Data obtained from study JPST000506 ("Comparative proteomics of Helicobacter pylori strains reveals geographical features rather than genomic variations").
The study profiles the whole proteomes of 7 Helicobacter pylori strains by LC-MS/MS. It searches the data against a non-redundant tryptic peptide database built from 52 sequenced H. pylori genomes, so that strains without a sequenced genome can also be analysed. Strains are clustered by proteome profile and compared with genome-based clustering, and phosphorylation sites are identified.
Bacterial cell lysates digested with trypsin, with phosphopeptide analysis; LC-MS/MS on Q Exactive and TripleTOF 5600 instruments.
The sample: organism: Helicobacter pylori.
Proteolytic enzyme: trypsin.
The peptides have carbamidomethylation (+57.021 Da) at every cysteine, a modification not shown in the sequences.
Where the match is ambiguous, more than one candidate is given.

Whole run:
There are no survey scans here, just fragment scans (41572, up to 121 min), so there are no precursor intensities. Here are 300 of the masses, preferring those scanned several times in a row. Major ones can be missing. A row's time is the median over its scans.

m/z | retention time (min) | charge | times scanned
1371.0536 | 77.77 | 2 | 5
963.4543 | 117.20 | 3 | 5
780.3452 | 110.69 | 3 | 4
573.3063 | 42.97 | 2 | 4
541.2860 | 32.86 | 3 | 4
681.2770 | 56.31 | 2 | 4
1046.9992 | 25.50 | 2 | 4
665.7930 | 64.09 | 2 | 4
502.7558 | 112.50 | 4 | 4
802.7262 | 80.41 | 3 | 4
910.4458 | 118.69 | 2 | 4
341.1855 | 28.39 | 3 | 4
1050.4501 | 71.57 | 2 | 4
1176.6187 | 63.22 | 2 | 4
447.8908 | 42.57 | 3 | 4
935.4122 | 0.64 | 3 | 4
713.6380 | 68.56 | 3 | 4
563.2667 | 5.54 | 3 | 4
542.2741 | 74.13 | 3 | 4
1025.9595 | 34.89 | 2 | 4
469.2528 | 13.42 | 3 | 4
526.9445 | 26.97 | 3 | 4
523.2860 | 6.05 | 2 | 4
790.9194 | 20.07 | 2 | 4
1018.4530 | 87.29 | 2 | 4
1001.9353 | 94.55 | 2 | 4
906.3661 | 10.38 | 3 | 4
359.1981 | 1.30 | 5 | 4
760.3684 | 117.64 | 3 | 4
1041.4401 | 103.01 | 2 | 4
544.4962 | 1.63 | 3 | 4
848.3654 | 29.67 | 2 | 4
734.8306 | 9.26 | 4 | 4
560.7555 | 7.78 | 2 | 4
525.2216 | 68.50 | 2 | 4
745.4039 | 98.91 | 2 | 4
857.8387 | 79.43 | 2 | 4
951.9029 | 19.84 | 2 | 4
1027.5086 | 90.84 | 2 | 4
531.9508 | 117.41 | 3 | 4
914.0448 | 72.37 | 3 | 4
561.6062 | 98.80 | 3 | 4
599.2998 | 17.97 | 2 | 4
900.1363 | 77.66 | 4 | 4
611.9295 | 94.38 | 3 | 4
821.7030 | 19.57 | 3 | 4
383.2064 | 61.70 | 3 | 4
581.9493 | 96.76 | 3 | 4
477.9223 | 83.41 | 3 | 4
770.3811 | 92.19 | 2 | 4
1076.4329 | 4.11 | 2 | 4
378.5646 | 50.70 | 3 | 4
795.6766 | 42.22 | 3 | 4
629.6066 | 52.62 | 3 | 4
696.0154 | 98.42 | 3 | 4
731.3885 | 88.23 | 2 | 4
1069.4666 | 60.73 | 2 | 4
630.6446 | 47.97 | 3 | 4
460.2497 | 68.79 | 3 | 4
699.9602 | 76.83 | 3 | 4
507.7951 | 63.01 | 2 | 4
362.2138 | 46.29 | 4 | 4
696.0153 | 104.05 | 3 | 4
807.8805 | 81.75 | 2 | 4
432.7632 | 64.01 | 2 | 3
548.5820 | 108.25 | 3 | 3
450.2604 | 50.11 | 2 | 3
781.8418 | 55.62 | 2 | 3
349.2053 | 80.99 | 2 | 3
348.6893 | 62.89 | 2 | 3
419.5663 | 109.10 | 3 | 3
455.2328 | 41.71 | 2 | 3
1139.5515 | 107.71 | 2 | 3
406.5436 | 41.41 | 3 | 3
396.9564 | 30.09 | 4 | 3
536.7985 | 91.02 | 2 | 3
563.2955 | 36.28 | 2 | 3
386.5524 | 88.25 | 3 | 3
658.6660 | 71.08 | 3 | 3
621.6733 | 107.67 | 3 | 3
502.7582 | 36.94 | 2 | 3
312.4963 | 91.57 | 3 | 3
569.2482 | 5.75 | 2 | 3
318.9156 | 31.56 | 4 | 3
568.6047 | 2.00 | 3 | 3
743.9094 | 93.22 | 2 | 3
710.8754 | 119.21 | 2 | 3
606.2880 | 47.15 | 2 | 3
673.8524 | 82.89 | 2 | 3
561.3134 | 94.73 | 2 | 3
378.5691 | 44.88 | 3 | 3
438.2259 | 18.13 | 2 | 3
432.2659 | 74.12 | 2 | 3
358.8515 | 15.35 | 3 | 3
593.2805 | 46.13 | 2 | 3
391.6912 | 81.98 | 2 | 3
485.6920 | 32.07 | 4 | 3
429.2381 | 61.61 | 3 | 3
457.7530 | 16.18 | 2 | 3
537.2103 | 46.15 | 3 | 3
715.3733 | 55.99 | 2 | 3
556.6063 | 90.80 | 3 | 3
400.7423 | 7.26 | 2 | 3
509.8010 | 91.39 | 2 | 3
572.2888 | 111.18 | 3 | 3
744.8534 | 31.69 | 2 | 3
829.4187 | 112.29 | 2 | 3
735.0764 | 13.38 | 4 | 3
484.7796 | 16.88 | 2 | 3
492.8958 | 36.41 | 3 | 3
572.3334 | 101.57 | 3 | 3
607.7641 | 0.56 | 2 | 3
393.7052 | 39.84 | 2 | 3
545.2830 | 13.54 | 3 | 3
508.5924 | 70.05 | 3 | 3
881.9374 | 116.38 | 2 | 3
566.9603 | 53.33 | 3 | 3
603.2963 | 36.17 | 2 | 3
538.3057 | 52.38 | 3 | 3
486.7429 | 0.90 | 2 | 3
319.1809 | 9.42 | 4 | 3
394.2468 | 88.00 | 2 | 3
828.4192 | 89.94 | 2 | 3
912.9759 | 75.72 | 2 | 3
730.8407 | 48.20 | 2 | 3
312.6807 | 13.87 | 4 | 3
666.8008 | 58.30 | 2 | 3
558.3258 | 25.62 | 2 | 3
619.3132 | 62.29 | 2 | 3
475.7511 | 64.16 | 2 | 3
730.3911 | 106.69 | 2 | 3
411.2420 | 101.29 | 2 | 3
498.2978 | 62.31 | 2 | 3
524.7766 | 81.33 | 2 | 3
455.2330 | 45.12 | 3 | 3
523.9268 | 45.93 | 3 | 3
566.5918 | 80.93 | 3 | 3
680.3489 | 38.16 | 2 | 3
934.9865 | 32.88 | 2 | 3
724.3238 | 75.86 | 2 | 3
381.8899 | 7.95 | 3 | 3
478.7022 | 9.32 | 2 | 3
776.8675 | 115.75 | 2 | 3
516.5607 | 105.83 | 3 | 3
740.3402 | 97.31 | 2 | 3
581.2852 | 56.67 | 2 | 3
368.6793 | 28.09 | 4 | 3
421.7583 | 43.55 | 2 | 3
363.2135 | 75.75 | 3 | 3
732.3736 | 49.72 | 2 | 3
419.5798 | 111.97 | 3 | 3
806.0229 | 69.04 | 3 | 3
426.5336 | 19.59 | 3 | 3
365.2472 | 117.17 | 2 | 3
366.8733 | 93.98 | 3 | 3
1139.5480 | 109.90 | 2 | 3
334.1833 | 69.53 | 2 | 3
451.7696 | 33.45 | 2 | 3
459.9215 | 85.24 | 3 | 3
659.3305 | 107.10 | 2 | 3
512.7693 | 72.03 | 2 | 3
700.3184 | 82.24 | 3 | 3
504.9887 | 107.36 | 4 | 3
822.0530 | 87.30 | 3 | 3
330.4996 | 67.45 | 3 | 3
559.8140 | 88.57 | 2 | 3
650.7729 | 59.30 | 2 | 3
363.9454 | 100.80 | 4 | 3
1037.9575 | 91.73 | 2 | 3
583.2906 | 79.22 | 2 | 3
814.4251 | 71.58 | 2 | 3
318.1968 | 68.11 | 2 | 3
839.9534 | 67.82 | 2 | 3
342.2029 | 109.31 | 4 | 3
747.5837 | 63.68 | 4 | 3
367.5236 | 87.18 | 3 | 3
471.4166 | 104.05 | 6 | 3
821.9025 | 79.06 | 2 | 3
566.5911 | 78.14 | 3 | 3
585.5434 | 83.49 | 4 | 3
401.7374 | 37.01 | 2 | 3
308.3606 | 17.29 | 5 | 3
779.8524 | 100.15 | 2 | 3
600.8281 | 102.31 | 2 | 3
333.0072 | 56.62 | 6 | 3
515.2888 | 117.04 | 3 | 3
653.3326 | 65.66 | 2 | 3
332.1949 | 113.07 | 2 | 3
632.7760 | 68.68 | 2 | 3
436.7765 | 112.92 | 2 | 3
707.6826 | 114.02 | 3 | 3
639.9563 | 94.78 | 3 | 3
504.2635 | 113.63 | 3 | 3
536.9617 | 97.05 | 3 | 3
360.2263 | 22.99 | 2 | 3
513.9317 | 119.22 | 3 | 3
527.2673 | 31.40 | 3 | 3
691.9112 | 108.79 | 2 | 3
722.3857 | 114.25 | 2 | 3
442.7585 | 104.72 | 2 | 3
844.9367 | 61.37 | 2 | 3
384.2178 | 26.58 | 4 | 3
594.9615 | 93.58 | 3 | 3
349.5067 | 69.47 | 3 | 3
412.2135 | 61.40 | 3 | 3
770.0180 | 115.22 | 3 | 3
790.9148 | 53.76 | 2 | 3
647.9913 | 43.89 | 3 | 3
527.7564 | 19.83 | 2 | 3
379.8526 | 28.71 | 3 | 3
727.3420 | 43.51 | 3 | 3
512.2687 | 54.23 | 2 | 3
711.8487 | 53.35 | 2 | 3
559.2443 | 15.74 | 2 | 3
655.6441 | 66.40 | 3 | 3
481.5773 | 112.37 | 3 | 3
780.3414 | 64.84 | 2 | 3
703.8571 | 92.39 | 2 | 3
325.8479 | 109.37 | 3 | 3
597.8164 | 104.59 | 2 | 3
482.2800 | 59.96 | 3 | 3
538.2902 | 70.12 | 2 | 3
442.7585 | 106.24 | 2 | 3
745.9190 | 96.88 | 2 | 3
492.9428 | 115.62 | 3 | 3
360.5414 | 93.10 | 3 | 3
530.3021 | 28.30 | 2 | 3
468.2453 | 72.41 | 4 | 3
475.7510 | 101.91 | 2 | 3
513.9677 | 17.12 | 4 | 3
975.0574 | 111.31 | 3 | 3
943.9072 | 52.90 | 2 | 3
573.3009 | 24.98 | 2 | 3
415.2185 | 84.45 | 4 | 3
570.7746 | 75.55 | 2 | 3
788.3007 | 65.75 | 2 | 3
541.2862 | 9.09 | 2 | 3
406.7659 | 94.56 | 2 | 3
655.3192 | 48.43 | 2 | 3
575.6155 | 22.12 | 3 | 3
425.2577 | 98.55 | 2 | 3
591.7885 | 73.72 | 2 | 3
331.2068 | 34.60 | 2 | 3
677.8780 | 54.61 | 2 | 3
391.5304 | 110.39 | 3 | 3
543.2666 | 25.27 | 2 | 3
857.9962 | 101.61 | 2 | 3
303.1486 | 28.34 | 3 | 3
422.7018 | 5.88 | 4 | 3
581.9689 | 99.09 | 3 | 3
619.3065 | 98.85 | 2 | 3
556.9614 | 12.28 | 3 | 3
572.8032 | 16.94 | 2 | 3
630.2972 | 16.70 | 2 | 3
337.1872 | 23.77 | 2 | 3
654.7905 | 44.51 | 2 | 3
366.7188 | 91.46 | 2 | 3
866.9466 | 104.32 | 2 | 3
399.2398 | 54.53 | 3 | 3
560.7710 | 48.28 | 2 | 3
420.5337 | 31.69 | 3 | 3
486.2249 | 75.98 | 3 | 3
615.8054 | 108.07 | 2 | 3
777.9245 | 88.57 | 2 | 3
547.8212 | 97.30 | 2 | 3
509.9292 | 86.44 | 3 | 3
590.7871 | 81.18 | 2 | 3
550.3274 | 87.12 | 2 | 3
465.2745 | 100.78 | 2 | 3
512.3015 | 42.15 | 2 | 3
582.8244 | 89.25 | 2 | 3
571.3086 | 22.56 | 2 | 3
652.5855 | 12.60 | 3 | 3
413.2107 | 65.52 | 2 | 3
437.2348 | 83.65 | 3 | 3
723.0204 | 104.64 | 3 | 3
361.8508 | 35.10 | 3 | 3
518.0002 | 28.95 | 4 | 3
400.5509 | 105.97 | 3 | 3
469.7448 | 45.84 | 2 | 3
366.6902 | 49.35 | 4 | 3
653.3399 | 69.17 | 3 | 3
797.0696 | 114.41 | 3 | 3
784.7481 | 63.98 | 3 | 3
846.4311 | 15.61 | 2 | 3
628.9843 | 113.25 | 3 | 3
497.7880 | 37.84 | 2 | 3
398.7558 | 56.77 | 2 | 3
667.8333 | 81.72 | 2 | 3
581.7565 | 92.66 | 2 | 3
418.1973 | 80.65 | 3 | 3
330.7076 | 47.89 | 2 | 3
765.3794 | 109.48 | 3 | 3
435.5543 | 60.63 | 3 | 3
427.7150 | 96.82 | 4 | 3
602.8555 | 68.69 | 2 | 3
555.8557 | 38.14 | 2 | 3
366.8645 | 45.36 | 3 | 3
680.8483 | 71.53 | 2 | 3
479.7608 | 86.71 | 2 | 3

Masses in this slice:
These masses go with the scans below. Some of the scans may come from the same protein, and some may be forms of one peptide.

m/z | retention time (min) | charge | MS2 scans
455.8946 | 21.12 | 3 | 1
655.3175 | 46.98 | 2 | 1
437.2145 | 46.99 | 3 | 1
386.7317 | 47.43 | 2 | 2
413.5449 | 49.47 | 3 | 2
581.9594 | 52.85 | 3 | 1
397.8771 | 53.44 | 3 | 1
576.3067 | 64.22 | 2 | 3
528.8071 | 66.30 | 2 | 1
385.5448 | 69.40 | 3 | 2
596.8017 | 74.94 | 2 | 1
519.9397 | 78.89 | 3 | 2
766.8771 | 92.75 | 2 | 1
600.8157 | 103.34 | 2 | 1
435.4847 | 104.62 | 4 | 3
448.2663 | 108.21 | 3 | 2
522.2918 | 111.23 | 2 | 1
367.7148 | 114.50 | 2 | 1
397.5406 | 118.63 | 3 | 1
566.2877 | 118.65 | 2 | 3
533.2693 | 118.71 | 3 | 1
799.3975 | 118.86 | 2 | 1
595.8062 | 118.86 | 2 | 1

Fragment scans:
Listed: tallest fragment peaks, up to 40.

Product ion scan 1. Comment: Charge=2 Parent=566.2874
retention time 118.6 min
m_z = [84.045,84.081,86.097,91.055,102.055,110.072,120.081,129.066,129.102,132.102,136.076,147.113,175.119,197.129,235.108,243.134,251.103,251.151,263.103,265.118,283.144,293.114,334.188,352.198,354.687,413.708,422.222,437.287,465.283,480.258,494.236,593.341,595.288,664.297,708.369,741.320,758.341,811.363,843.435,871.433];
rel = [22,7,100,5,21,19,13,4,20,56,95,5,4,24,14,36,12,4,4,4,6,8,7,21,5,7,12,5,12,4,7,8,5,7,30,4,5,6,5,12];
Annotation: 132.102 y1 +I; 352.198 b3 +ITH; 465.283 b4 +L; 593.341 b5 +Q; 708.369 b6 +D; 354.687 b6++; 871.433 b7 +Y; 243.134 y2-H2O; 197.129 b2-H2O; 334.188 b3-H2O; 437.287 a4; 843.435 a7; 251.151 int. HL; 265.118 int. YE-CO; 293.114 int. YE; 480.258 int. THLQ; 494.236 int. HLQD; 84.045 imm E-H2O; 86.097 imm L/I; 102.055 imm E; 110.072 imm H; 136.076 imm Y
Best match: ITHLQDYEI (confidence 0.99)
From: HesA/MoeB/ThiF family protein (F7218_04665, A0A7K1P0N7)

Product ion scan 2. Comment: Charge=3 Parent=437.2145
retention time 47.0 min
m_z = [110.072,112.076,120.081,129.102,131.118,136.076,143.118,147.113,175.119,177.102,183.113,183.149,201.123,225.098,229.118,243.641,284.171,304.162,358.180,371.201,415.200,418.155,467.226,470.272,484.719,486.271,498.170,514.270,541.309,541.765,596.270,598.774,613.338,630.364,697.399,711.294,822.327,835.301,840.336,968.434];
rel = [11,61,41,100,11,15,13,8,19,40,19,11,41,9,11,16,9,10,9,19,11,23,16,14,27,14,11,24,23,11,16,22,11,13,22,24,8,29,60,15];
Annotation: 175.119 y1 +R; 304.162 y2 +E; 467.226 y3 +Y; 596.270 y4 +E; 711.294 y5 +D; 840.336 y6 +E; 968.434 y7 +K; 484.719 y7++; 598.774 y9++ +DL; 229.118 b2 +LD; 822.327 y6-H2O; 201.123 a2; 136.076 imm Y
Best match: LDLKEDEYER (confidence 0.99)
From: DNA repair protein RecN (recN, O25943)

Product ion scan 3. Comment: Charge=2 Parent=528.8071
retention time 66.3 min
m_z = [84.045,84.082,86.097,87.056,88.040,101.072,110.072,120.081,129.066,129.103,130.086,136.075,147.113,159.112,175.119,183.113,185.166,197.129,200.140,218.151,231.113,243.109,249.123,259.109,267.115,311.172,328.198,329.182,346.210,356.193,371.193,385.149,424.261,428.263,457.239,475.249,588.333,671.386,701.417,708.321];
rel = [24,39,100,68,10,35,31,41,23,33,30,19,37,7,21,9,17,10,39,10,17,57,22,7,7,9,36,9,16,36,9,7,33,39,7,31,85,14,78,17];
Annotation: 147.113 y1 +K; 218.151 y2 +A; 346.210 y3 +Q; 475.249 y4 +E; 588.333 y5 +L; 701.417 y6 +I; 129.066 b2 +GA; 243.109 b3 +N; 356.193 b4 +L; 129.103 y1-H2O; 130.086 y1-NH3; 200.140 y2-H2O; 328.198 y3-H2O; 329.182 y3-NH3; 457.239 y4-H2O; 101.072 a2; 371.193 int. LEQ; 84.045 imm E-H2O; 84.082 imm K-NH3; 86.097 imm L/I; 87.056 imm N
Best match: GANLILEQAK (confidence 0.99)
From: Cation:proton antiporter (F7218_01735, A0A0L0Q4Y5)

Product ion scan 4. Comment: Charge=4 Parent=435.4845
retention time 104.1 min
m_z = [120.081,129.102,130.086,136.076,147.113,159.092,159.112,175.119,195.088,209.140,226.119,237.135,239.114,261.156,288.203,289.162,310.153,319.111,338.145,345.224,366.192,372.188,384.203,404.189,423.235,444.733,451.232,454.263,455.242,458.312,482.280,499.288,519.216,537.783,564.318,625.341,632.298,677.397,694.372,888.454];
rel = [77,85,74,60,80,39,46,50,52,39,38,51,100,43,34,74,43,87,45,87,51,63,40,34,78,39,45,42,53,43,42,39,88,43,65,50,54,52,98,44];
Annotation: 147.113 y1 +K; 694.372 y6; 888.454 y8 +GH; 444.733 y8++; 537.783 y10++ +SV; 423.235 b4; 129.102 y1-H2O; 130.086 y1-NH3; 310.153 int. THA; 451.232 int. HALE; 120.081 imm F
Best match: ITHALESVGHSAEFLK (confidence 0.90)
From: DNA repair protein RecN (recN, O25943)

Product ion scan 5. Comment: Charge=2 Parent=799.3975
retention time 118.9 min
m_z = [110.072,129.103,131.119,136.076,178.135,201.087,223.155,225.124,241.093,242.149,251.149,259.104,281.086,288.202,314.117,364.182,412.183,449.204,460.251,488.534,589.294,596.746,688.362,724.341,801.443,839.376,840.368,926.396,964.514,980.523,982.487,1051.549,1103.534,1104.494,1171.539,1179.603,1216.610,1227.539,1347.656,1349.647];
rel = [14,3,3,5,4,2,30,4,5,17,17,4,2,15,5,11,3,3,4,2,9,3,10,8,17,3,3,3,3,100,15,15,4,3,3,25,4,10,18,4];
Annotation: 1103.534 y10; 1216.610 y11 +L; 1347.656 y12 +M; 251.149 b2 +HI; 129.103 y1-H2O; 364.182 b3-H2O; 223.155 a2; 110.072 imm H
Best match: HIMLEDVGEEGQLK (confidence 0.60)
From: HesA/MoeB/ThiF family protein (F7218_04665, A0A7K1P0N7), if the peptide is right

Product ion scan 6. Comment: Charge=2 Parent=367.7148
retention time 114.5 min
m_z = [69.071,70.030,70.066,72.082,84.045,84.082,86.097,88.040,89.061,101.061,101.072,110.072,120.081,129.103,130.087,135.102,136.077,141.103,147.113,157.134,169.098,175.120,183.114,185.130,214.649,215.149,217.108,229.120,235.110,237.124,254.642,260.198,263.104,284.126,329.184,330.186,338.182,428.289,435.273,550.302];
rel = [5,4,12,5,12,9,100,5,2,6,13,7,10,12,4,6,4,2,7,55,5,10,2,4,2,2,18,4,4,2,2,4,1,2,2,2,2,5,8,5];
Annotation: none made
Best match: unassigned

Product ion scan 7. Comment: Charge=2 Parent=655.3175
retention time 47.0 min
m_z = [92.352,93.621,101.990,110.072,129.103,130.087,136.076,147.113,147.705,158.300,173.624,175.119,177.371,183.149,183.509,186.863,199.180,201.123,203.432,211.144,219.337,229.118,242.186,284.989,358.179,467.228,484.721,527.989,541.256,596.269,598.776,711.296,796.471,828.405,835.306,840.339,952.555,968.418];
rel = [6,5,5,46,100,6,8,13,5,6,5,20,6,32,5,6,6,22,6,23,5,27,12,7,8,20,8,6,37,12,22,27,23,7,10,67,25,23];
Same neutral mass as scan 2, in a different charge state and at about the same time. Shared peaks include scan 2's b2, y1, y3, y4, y5, y6, y7++ and y9++.
Annotation: 175.119 y1 +R; 467.228 y3 +YE; 596.269 y4 +E; 711.296 y5 +D; 840.339 y6 +E; 484.721 y7++ +K; 598.776 y9++ +DL; 229.118 b2 +LD; 201.123 a2; 242.186 int. LK; 136.076 imm Y
Best match: LDLKEDEYER (confidence 0.99)
From: DNA repair protein RecN (recN, O25943)

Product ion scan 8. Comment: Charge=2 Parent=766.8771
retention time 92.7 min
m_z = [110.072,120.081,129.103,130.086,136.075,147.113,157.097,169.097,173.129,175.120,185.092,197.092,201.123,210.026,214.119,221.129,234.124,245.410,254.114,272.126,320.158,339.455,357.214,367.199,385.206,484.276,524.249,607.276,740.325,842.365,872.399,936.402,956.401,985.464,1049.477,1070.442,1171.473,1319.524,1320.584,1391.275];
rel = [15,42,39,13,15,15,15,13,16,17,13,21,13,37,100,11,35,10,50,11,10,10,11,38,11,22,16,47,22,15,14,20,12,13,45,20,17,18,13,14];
Annotation: 147.113 y1 +K; 607.276 y5; 936.402 y8 +EEA; 1049.477 y9 +L; 185.092 b2 +SP; 272.126 b3 +S; 385.206 b4 +L; 484.276 b5 +V; 129.103 y1-H2O; 130.086 y1-NH3; 872.399 y8-CH4SO; 254.114 b3-H2O; 367.199 b4-H2O; 157.097 a2; 357.214 a4
Best match: SPSLVLEEAPM(+15.99)SEK (confidence 0.99)
From: a variant or close relative of DNA repair protein RecN (recN, O25943)

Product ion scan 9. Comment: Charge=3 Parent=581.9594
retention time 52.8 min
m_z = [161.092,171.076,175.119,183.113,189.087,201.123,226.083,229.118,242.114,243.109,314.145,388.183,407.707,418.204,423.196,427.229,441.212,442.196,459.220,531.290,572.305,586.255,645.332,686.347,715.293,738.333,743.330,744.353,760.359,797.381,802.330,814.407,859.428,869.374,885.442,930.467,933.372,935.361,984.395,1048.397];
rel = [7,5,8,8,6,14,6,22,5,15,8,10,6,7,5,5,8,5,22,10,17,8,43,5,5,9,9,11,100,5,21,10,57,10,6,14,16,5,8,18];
Annotation: 175.119 y1 +R; 531.290 y4 +ARE; 645.332 y5 +N; 442.196 b4
Best match: EPNTLISTNENARER (confidence 0.45)
From: a variant or close relative of Uncharacterized protein (HGK51_01605, A0ABD7CBE4), if the peptide is right
Probably co-isolated: IDMSEYM(+15.99)EK [z=2] - 229.118 b2; 586.255 y4; 715.293 y5; 802.330 y6; 933.372 y7; 1048.397 y8

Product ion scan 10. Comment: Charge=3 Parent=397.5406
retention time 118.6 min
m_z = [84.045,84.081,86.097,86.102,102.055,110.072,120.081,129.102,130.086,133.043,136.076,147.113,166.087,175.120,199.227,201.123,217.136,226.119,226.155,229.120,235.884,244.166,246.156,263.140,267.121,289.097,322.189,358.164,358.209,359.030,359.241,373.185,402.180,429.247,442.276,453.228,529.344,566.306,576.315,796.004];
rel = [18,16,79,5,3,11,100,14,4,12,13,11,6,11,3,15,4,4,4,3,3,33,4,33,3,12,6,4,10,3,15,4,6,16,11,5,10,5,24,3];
Annotation: 147.113 y1 +K; 244.166 y2 +P; 358.209 y3 +N; 429.247 y4 +A; 576.315 y5 +F; 129.102 y1-H2O; 130.086 y1-NH3; 226.155 y2-H2O; 226.119 b3-H2O; 201.123 int. VE-CO; 229.120 int. VE; 358.164 int. VEE; 84.045 imm E-H2O; 84.081 imm K-NH3; 86.097 imm L/I; 102.055 imm E; 120.081 imm F
Best match: GSVEEIFANPK (confidence 0.99)
From: Methionine import ATP-binding protein MetN (metN, O26096)

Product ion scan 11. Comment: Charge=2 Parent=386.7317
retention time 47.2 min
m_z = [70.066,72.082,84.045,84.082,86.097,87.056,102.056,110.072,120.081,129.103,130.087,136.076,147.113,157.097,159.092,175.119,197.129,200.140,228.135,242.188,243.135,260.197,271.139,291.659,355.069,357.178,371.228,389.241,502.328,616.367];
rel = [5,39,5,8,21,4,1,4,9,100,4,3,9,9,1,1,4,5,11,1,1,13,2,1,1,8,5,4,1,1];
Annotation: 147.113 y1 +K; 260.197 y2 +L; 389.241 y3 +E; 502.328 y4 +L; 616.367 y5 +N; 157.097 b2 +GV; 271.139 b3 +N; 130.087 y1-NH3; 242.188 y2-H2O; 371.228 y3-H2O; 129.103 a2; 200.140 int. NL-CO; 228.135 int. NL; 243.135 int. LE; 357.178 int. NLE; 72.082 imm V; 84.045 imm E-H2O; 84.082 imm K-NH3; 86.097 imm L/I; 87.056 imm N; 102.056 imm E
Best match: GVNLELK (confidence 0.99)
From: Methionine import ATP-binding protein MetN (metN, O26096)

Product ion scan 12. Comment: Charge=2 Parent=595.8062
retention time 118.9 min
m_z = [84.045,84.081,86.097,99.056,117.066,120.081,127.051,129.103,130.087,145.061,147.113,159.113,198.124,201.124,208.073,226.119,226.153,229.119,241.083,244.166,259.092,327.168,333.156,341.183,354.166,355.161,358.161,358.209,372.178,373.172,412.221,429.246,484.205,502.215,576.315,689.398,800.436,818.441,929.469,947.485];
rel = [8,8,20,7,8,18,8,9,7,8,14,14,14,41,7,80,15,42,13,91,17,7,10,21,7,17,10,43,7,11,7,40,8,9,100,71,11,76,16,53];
The same neutral mass as scan 10, in a different charge state and at about the same time. Shared peaks include scan 10's y1, y2, y3, y4 and y5.
Annotation: 147.113 y1 +K; 244.166 y2 +P; 358.209 y3 +N; 429.246 y4 +A; 576.315 y5 +F; 689.398 y6 +I; 818.441 y7 +E; 947.485 y8 +E; 145.061 b2 +GS; 373.172 b4 +VE; 502.215 b5 +E; 129.103 y1-H2O; 130.087 y1-NH3; 226.153 y2-H2O; 341.183 y3-NH3; 412.221 y4-NH3; 800.436 y7-H2O; 929.469 y8-H2O; 127.051 b2-H2O; 226.119 b3-H2O; 355.161 b4-H2O; 484.205 b5-H2O; 117.066 a2; 201.124 int. VE-CO; 229.119 int. VE; 241.083 int. EE-H2O; 259.092 int. EE; 333.156 int. FAN; 354.166 int. EEI-H2O; 358.161 int. VEE; 372.178 int. EEI; 84.045 imm E-H2O; 84.081 imm K-NH3; 86.097 imm L/I; 120.081 imm F
Best match: GSVEEIFANPK (confidence 0.99)
From: Methionine import ATP-binding protein MetN (metN, O26096)

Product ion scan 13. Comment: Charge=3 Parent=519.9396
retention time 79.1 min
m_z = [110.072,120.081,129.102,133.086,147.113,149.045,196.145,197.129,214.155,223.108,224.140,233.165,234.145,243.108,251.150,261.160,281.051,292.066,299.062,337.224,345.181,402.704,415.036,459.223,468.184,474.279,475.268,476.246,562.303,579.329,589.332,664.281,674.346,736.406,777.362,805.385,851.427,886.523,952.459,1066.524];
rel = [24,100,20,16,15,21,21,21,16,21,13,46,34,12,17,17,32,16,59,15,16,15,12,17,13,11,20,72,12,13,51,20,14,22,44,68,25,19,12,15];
Annotation: 147.113 y1 +K; 234.145 y2 +S; 476.246 y4 +NQ; 589.332 y5 +L; 736.406 y6 +F; 851.427 y7 +D; 1066.524 y9 +SQ; 579.329 b5; 129.102 y1-H2O; 345.181 y3-NH3; 459.223 y4-NH3; 224.140 b2-H2O; 337.224 b3-H2O; 474.279 b4-H2O; 475.268 b4-NH3; 562.303 b5-NH3; 805.385 b7-NH3; 402.704 b7-H2O++; 952.459 b8-NH3; 214.155 a2; 233.165 int. FL-CO; 243.108 int. NQ; 251.150 int. IH; 261.160 int. FL; 468.184 int. HSQD; 110.072 imm H; 120.081 imm F
Best match: QIIHSQDFLNQSK (confidence 0.99)
From: HesA/MoeB/ThiF family protein (F7218_04665, A0A7K1P0N7)

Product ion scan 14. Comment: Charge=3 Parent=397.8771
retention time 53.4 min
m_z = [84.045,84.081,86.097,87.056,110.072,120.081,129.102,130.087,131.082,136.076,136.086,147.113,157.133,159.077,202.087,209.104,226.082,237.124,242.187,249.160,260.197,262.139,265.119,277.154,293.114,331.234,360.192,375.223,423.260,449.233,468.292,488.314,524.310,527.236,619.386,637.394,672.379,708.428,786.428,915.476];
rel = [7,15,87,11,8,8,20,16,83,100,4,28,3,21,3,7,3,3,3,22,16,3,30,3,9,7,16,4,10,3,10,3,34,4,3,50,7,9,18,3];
Annotation: 147.113 y1 +K; 260.197 y2 +L; 331.234 y3 +A; 468.292 y4 +H; 672.379 y6 +GF; 786.428 y7 +N; 915.476 y8 +E; 277.154 b2 +IY; 129.102 y1-H2O; 130.087 y1-NH3; 242.187 y2-H2O; 449.233 y8-H2O++; 249.160 a2; 209.104 int. HA; 265.119 int. YE-CO; 293.114 int. YE; 84.045 imm E-H2O; 84.081 imm K-NH3; 86.097 imm L/I; 87.056 imm N; 110.072 imm H; 120.081 imm F; 136.076 imm Y
Best match: IYENGFHALK (confidence 0.99)
From: Methionine import ATP-binding protein MetN (metN, O26096)

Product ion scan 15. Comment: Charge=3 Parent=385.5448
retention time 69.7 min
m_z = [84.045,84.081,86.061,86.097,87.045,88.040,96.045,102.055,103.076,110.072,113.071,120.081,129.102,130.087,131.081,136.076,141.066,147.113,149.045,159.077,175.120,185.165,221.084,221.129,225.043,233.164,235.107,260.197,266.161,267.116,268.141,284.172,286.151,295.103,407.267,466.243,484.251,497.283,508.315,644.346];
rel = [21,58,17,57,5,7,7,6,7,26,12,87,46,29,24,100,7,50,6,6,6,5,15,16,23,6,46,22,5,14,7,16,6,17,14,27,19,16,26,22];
Annotation: 147.113 y1 +K; 260.197 y2 +L; 407.267 y3 +F; 508.315 y4 +T; 286.151 b2 +ER; 484.251 b4 +PT; 129.102 y1-H2O; 130.087 y1-NH3; 268.141 b2-H2O; 466.243 b4-H2O; 102.055 a1; 84.045 imm E-H2O; 84.081 imm K-NH3; 86.097 imm L/I; 120.081 imm F; 136.076 imm Y
Best match: ERPTYTFLK (confidence 0.99)
From: Endonuclease MutS2 (mutS2, A0A7K1P1X1)

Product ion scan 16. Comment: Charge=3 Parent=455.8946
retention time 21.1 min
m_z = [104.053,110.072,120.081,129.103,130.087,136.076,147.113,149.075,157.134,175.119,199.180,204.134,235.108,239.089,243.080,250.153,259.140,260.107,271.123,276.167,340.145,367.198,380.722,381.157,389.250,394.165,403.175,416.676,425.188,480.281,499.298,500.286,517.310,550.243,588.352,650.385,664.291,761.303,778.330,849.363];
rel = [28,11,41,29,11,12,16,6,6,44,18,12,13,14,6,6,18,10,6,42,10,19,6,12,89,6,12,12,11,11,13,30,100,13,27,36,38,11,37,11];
Annotation: 175.119 y1 +R; 276.167 y2 +T; 389.250 y3 +I; 517.310 y4 +Q; 588.352 y5 +A; 403.175 b3 +MRD; 550.243 b4 +F; 664.291 b5 +N; 778.330 b6 +N; 849.363 b7 +A; 425.188 b7++; 259.140 y2-NH3; 499.298 y4-H2O; 500.286 y4-NH3; 250.153 y4-H2O++; 271.123 b2-NH3; 761.303 b6-NH3; 381.157 b6-NH3++; 416.676 b7-NH3++; 104.053 imm M; 120.081 imm F
Best match: MRDFNNAQITR (confidence 0.99)
From: DNA repair protein RecN (recN, O25943)

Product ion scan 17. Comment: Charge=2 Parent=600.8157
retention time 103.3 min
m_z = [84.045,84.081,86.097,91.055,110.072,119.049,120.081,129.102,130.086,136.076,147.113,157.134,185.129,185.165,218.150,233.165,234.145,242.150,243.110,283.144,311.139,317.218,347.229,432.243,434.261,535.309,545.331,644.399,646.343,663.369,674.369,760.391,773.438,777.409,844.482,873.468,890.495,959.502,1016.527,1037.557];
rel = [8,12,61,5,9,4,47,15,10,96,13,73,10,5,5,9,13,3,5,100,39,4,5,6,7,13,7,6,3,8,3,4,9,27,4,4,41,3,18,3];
Annotation: 147.113 y1 +K; 234.145 y2 +S; 347.229 y3 +L; 434.261 y4 +S; 535.309 y5 +T; 663.369 y6 +Q; 777.409 y7 +N; 890.495 y8 +L; 1037.557 y9 +F; 311.139 b2 +YF; 129.102 y1-H2O; 130.086 y1-NH3; 646.343 y6-NH3; 760.391 y7-NH3; 873.468 y8-NH3; 283.144 a2; 243.110 int. NQ; 84.045 imm Q-NH3; 84.081 imm K-NH3; 86.097 imm L/I; 120.081 imm F; 136.076 imm Y
Best match: YFLNQTSLSK (confidence 0.99)
From: DNA repair protein RecN (recN, O25943)

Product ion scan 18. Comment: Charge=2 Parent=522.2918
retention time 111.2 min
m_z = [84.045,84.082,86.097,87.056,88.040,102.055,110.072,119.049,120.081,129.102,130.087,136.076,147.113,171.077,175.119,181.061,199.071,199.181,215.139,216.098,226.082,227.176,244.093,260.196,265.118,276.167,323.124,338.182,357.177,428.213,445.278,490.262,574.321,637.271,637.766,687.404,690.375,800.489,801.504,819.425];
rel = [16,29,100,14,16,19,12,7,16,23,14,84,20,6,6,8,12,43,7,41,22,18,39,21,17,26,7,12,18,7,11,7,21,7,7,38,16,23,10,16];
Annotation: 147.113 y1 +K; 260.196 y2 +L; 445.278 y4 +NA; 574.321 y5 +E; 687.404 y6 +L; 800.489 y7 +L; 244.093 b2 +NE; 357.177 b3 +L; 129.102 y1-H2O; 130.087 y1-NH3; 226.082 b2-H2O; 87.056 a1; 216.098 a2; 199.181 int. LL-CO; 227.176 int. LL; 428.213 int. LENA; 84.045 imm E-H2O; 84.082 imm K-NH3; 86.097 imm L/I; 102.055 imm E
Best match: NELLENALK (confidence 0.99)
From: Endonuclease MutS2 (mutS2, A0A7K1P1X1)

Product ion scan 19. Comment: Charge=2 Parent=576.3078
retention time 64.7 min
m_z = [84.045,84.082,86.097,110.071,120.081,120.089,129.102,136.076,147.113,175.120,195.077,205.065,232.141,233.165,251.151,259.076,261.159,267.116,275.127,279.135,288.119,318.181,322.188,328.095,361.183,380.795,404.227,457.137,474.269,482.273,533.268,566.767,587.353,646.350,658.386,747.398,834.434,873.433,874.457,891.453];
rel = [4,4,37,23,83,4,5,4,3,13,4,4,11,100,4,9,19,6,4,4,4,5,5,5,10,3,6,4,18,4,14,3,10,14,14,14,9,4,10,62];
Annotation: 175.120 y1 +R; 404.227 y3 +TQ; 533.268 y4 +E; 646.350 y5 +I; 747.398 y6 +T; 834.434 y7 +S; 891.453 y8 +G; 261.159 b2 +FL; 318.181 b3 +G; 873.433 y8-H2O; 233.165 a2; 84.045 imm E-H2O; 86.097 imm L/I; 120.081 imm F
Best match: FLGSTIETQR (confidence 0.99)
From: a variant or close relative of Methionine import ATP-binding protein MetN (metN, O26096)

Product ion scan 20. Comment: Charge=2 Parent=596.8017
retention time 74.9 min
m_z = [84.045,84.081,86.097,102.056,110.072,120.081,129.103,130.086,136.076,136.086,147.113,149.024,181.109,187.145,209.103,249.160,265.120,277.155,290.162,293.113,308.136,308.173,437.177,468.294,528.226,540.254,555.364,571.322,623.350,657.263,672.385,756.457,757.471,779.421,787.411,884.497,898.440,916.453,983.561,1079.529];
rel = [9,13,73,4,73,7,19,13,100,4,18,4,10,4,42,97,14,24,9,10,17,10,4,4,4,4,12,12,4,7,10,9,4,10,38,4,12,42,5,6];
Against scan 14, the neutral mass is about 0.98 Da heavier. Recurring here: scan 14's b2, y1, y4 and y6. Shifted by that mass: scan 14's y7 to 787.411, y8 to 916.453.
Annotation: 147.113 y1 +K; 468.294 y4 +HAL; 672.385 y6 +GF; 787.411 y7 +N(+0.98); 916.453 y8 +E; 277.155 b2 +IY; 129.103 y1-H2O; 130.086 y1-NH3; 898.440 y8-H2O; 249.160 a2; 181.109 int. HA-CO; 209.103 int. HA; 265.120 int. YE-CO; 293.113 int. YE; 84.045 imm E-H2O; 84.081 imm K-NH3; 86.097 imm L/I; 102.056 imm E; 110.072 imm H; 120.081 imm F; 136.076 imm Y
Best match: IYEN(+0.98)GFHALK (confidence 0.99)
From: Methionine import ATP-binding protein MetN (metN, O26096)

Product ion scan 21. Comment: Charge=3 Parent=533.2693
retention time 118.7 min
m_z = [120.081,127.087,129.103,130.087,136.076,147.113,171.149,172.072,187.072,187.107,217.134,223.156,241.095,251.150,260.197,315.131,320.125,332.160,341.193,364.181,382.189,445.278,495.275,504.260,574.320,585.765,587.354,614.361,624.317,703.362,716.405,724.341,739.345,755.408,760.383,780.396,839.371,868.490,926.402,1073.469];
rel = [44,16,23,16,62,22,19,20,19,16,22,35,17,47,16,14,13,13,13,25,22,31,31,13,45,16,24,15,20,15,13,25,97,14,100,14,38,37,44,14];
Annotation: 147.113 y1 +K; 260.197 y2 +L; 445.278 y4 +GQ; 574.320 y5 +E; 703.362 y6 +E; 760.383 y7 +G; 251.150 b2 +HI; 382.189 b3 +M; 495.275 b4 +L; 624.317 b5 +E; 739.345 b6 +D; 129.103 y1-H2O; 130.087 y1-NH3; 364.181 b3-H2O; 223.156 a2; 187.072 int. GE; 315.131 int. EGQ
Best match: HIMLEDVGEEGQLK (confidence 0.99)
From: HesA/MoeB/ThiF family protein (F7218_04665, A0A7K1P0N7)

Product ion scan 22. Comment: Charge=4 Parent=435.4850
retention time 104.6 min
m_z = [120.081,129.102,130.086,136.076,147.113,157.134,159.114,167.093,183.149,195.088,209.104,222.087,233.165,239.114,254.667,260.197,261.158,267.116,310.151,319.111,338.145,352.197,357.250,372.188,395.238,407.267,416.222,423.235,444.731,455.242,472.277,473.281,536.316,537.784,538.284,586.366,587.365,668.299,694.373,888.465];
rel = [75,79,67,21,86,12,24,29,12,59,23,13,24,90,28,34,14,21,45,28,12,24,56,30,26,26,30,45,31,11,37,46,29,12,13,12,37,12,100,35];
The same precursor as scan 4. The peaks in common include scan 4's b4, y1, y6, y8, y8++ and y10++.
Annotation: 147.113 y1 +K; 260.197 y2 +L; 407.267 y3 +F; 694.373 y6 +SAE; 416.222 y7++ +H; 888.465 y8 +G; 444.731 y8++; 537.784 y10++ +SV; 352.197 b3 +ITH; 423.235 b4 +A; 536.316 b5 +L; 129.102 y1-H2O; 130.086 y1-NH3; 395.238 a4; 167.093 int. GH-CO; 195.088 int. GH; 209.104 int. HA; 233.165 int. FL-CO; 239.114 int. TH; 261.158 int. FL; 310.151 int. THA; 120.081 imm F; 538.284 y10++ 13C
Best match: ITHALESVGHSAEFLK (confidence 0.99)
From: DNA repair protein RecN (recN, O25943)

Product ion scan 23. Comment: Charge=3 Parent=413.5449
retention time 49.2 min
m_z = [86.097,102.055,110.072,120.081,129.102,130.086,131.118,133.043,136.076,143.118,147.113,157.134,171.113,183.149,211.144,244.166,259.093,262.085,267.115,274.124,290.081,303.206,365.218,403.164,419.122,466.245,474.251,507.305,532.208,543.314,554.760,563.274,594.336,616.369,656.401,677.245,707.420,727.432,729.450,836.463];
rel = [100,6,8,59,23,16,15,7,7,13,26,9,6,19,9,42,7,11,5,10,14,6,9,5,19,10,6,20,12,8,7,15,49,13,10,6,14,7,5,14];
Annotation: 147.113 y1 +K; 507.305 y4 +GFR; 594.336 y5 +S; 707.420 y6 +I; 836.463 y7 +E; 563.274 y9++ +CE; 274.124 b2 +LC; 403.164 b3 +E; 532.208 b4 +E; 129.102 y1-H2O; 130.086 y1-NH3; 474.251 y8-H2O++; 554.760 y9-NH3++; 259.093 int. EE; 262.085 int. CE-CO; 290.081 int. CE; 419.122 int. CEE; 86.097 imm L/I; 102.055 imm E; 120.081 imm F; 133.043 imm C(cam)
Best match: LCEEISGFRK (confidence 0.99)
From: DNA repair protein RecN (recN, O25943)

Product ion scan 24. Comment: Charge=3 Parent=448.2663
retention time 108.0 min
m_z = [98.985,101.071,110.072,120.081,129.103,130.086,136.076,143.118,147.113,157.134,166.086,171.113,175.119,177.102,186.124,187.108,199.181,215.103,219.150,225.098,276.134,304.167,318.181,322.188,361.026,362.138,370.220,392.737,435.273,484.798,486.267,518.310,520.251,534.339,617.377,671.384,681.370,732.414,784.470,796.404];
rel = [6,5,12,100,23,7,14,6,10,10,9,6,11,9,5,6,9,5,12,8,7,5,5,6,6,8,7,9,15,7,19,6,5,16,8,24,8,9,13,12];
Annotation: 147.113 y1 +K; 486.267 y5; 671.384 y7 +GK; 784.470 y8 +I; 392.737 y8++; 484.798 y10++ +AL; 276.134 b3 +AGF; 129.103 y1-H2O; 130.086 y1-NH3; 186.124 y2-H2O; 187.108 y2-NH3; 101.071 a2; 143.118 int. VA-CO; 171.113 int. VA; 304.167 int. GFV; 318.181 int. FVA; 120.081 imm F
Best match: AGFVALIGKPNAGK (confidence 0.90)
From: GTPase Era (era, A0A7K1P1T8)

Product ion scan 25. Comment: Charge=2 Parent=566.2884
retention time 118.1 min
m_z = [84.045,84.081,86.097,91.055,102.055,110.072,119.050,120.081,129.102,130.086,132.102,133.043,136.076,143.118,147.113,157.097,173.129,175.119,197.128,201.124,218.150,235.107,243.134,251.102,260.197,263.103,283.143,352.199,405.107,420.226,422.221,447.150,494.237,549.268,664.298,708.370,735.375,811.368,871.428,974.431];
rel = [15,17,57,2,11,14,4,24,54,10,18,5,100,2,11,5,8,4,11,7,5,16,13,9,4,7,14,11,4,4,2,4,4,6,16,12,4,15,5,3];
Same precursor as scan 1. The peaks in common include that scan's b3, b6, b7 and y1.
Annotation: 132.102 y1 +I; 352.199 b3 +ITH; 708.370 b6 +LQD; 871.428 b7 +Y; 243.134 y2-H2O; 197.128 b2-H2O; 494.237 int. HLQD; 84.045 imm E-H2O; 86.097 imm L/I; 102.055 imm E; 110.072 imm H; 136.076 imm Y
Best match: ITHLQDYEI (confidence 0.98)
From: HesA/MoeB/ThiF family protein (F7218_04665, A0A7K1P0N7)
Probably co-isolated: GVYFDECLK [z=2] - 147.113 y1; 157.097 b2; 260.197 y2; 420.226 y3; 549.268 y4; 664.298 y5; 811.368 y6; 974.431 y7

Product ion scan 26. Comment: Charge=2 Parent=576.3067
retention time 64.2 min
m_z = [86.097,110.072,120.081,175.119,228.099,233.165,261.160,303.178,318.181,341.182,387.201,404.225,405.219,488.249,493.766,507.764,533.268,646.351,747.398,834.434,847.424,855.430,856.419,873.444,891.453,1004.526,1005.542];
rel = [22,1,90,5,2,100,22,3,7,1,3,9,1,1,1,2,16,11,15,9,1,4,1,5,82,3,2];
Same precursor as scan 19. Shared peaks include that scan's b3, y1, y3, y4, y5, y6, y7 and y8.
Annotation: 175.119 y1 +R; 303.178 y2 +Q; 404.225 y3 +T; 533.268 y4 +E; 646.351 y5 +I; 747.398 y6 +T; 834.434 y7 +S; 891.453 y8 +G; 261.160 b2 +FL; 318.181 b3 +G; 873.444 y8-H2O; 493.766 y9-H2O++; 387.201 b4-H2O; 488.249 b5-H2O; 233.165 a2; 86.097 imm L/I; 120.081 imm F
Best match: FLGSTIETQR (confidence 0.99)
From: a variant or close relative of Methionine import ATP-binding protein MetN (metN, O26096)

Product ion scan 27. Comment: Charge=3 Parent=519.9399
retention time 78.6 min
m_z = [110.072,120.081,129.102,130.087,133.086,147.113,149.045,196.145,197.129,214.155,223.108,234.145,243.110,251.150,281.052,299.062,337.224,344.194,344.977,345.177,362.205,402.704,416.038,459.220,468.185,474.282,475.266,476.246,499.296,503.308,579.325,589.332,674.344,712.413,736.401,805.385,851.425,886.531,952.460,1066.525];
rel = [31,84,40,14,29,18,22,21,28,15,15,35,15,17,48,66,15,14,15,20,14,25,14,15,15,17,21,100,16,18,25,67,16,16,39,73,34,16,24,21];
The same precursor as scan 13. Recurring here: scan 13's b5, y1, y2, y4, y5, y6, y7 and y9.
Annotation: 147.113 y1 +K; 234.145 y2 +S; 362.205 y3 +Q; 476.246 y4 +N; 589.332 y5 +L; 736.401 y6 +F; 851.425 y7 +D; 1066.525 y9 +SQ; 579.325 b5; 129.102 y1-H2O; 130.087 y1-NH3; 344.194 y3-H2O; 345.177 y3-NH3; 459.220 y4-NH3; 337.224 b3-H2O; 474.282 b4-H2O; 475.266 b4-NH3; 805.385 b7-NH3; 402.704 b7-H2O++; 952.460 b8-NH3; 214.155 a2; 243.110 int. NQ; 251.150 int. IH; 468.185 int. HSQD; 110.072 imm H; 120.081 imm F
Best match: QIIHSQDFLNQSK (confidence 0.99)
From: HesA/MoeB/ThiF family protein (F7218_04665, A0A7K1P0N7)

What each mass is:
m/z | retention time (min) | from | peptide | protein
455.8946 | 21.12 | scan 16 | MRDFNNAQITR | recN
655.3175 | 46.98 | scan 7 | LDLKEDEYER | recN
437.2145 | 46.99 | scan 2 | LDLKEDEYER | recN
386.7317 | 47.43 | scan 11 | GVNLELK | metN
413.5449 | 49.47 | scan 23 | LCEEISGFRK | recN
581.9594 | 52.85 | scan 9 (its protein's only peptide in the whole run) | EPNTLISTNENARER (only a guess) | a variant or close relative of Uncharacterized protein (A0ABD7CBE4), if the peptide is right (rests on one peptide)
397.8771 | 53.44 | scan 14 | IYENGFHALK | metN
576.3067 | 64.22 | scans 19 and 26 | FLGSTIETQR | a variant or close relative of metN
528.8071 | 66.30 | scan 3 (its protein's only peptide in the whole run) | GANLILEQAK | Cation:proton antiporter (A0A0L0Q4Y5) (rests on one peptide)
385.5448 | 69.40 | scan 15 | ERPTYTFLK | mutS2
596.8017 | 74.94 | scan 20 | IYEN(+0.98)GFHALK | metN
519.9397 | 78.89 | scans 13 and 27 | QIIHSQDFLNQSK | HesA/MoeB/ThiF family protein (A0A7K1P0N7)
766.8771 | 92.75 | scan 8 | SPSLVLEEAPM(+15.99)SEK | a variant or close relative of recN
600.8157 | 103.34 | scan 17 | YFLNQTSLSK | recN
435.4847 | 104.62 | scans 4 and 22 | ITHALESVGHSAEFLK | recN
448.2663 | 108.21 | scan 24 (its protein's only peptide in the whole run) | AGFVALIGKPNAGK | era (rests on one peptide)
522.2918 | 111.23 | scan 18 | NELLENALK | mutS2
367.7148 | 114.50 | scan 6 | unassigned | -
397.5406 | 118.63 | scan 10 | GSVEEIFANPK | metN
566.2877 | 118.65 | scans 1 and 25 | ITHLQDYEI | HesA/MoeB/ThiF family protein (A0A7K1P0N7)
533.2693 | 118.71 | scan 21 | HIMLEDVGEEGQLK | HesA/MoeB/ThiF family protein (A0A7K1P0N7)
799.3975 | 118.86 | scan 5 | HIMLEDVGEEGQLK (uncertain) | HesA/MoeB/ThiF family protein (A0A7K1P0N7), if the peptide is right
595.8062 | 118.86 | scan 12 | GSVEEIFANPK | metN

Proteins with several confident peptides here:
- Scans 1, 13, 21, 25 and 27: 3 peptides of HesA/MoeB/ThiF family protein (F7218_04665, A0A7K1P0N7). These scans cover residues 13-26, 72-84 and 247-255 of its 255 residues. Scan 5 may belong here too.
- Scans 2, 4, 7, 8, 16, 17, 22 and 23: 6 peptides of DNA repair protein RecN (recN, O25943) or of its close relatives.
- Scans 10, 11, 12, 14, 19, 20 and 26: 4 peptides of Methionine import ATP-binding protein MetN (metN, O26096) or of its close relatives.
- Scans 15 and 18: 2 peptides of Endonuclease MutS2 (mutS2, A0A7K1P1X1). These scans cover residues 479-487 and 541-549 of its 769 residues.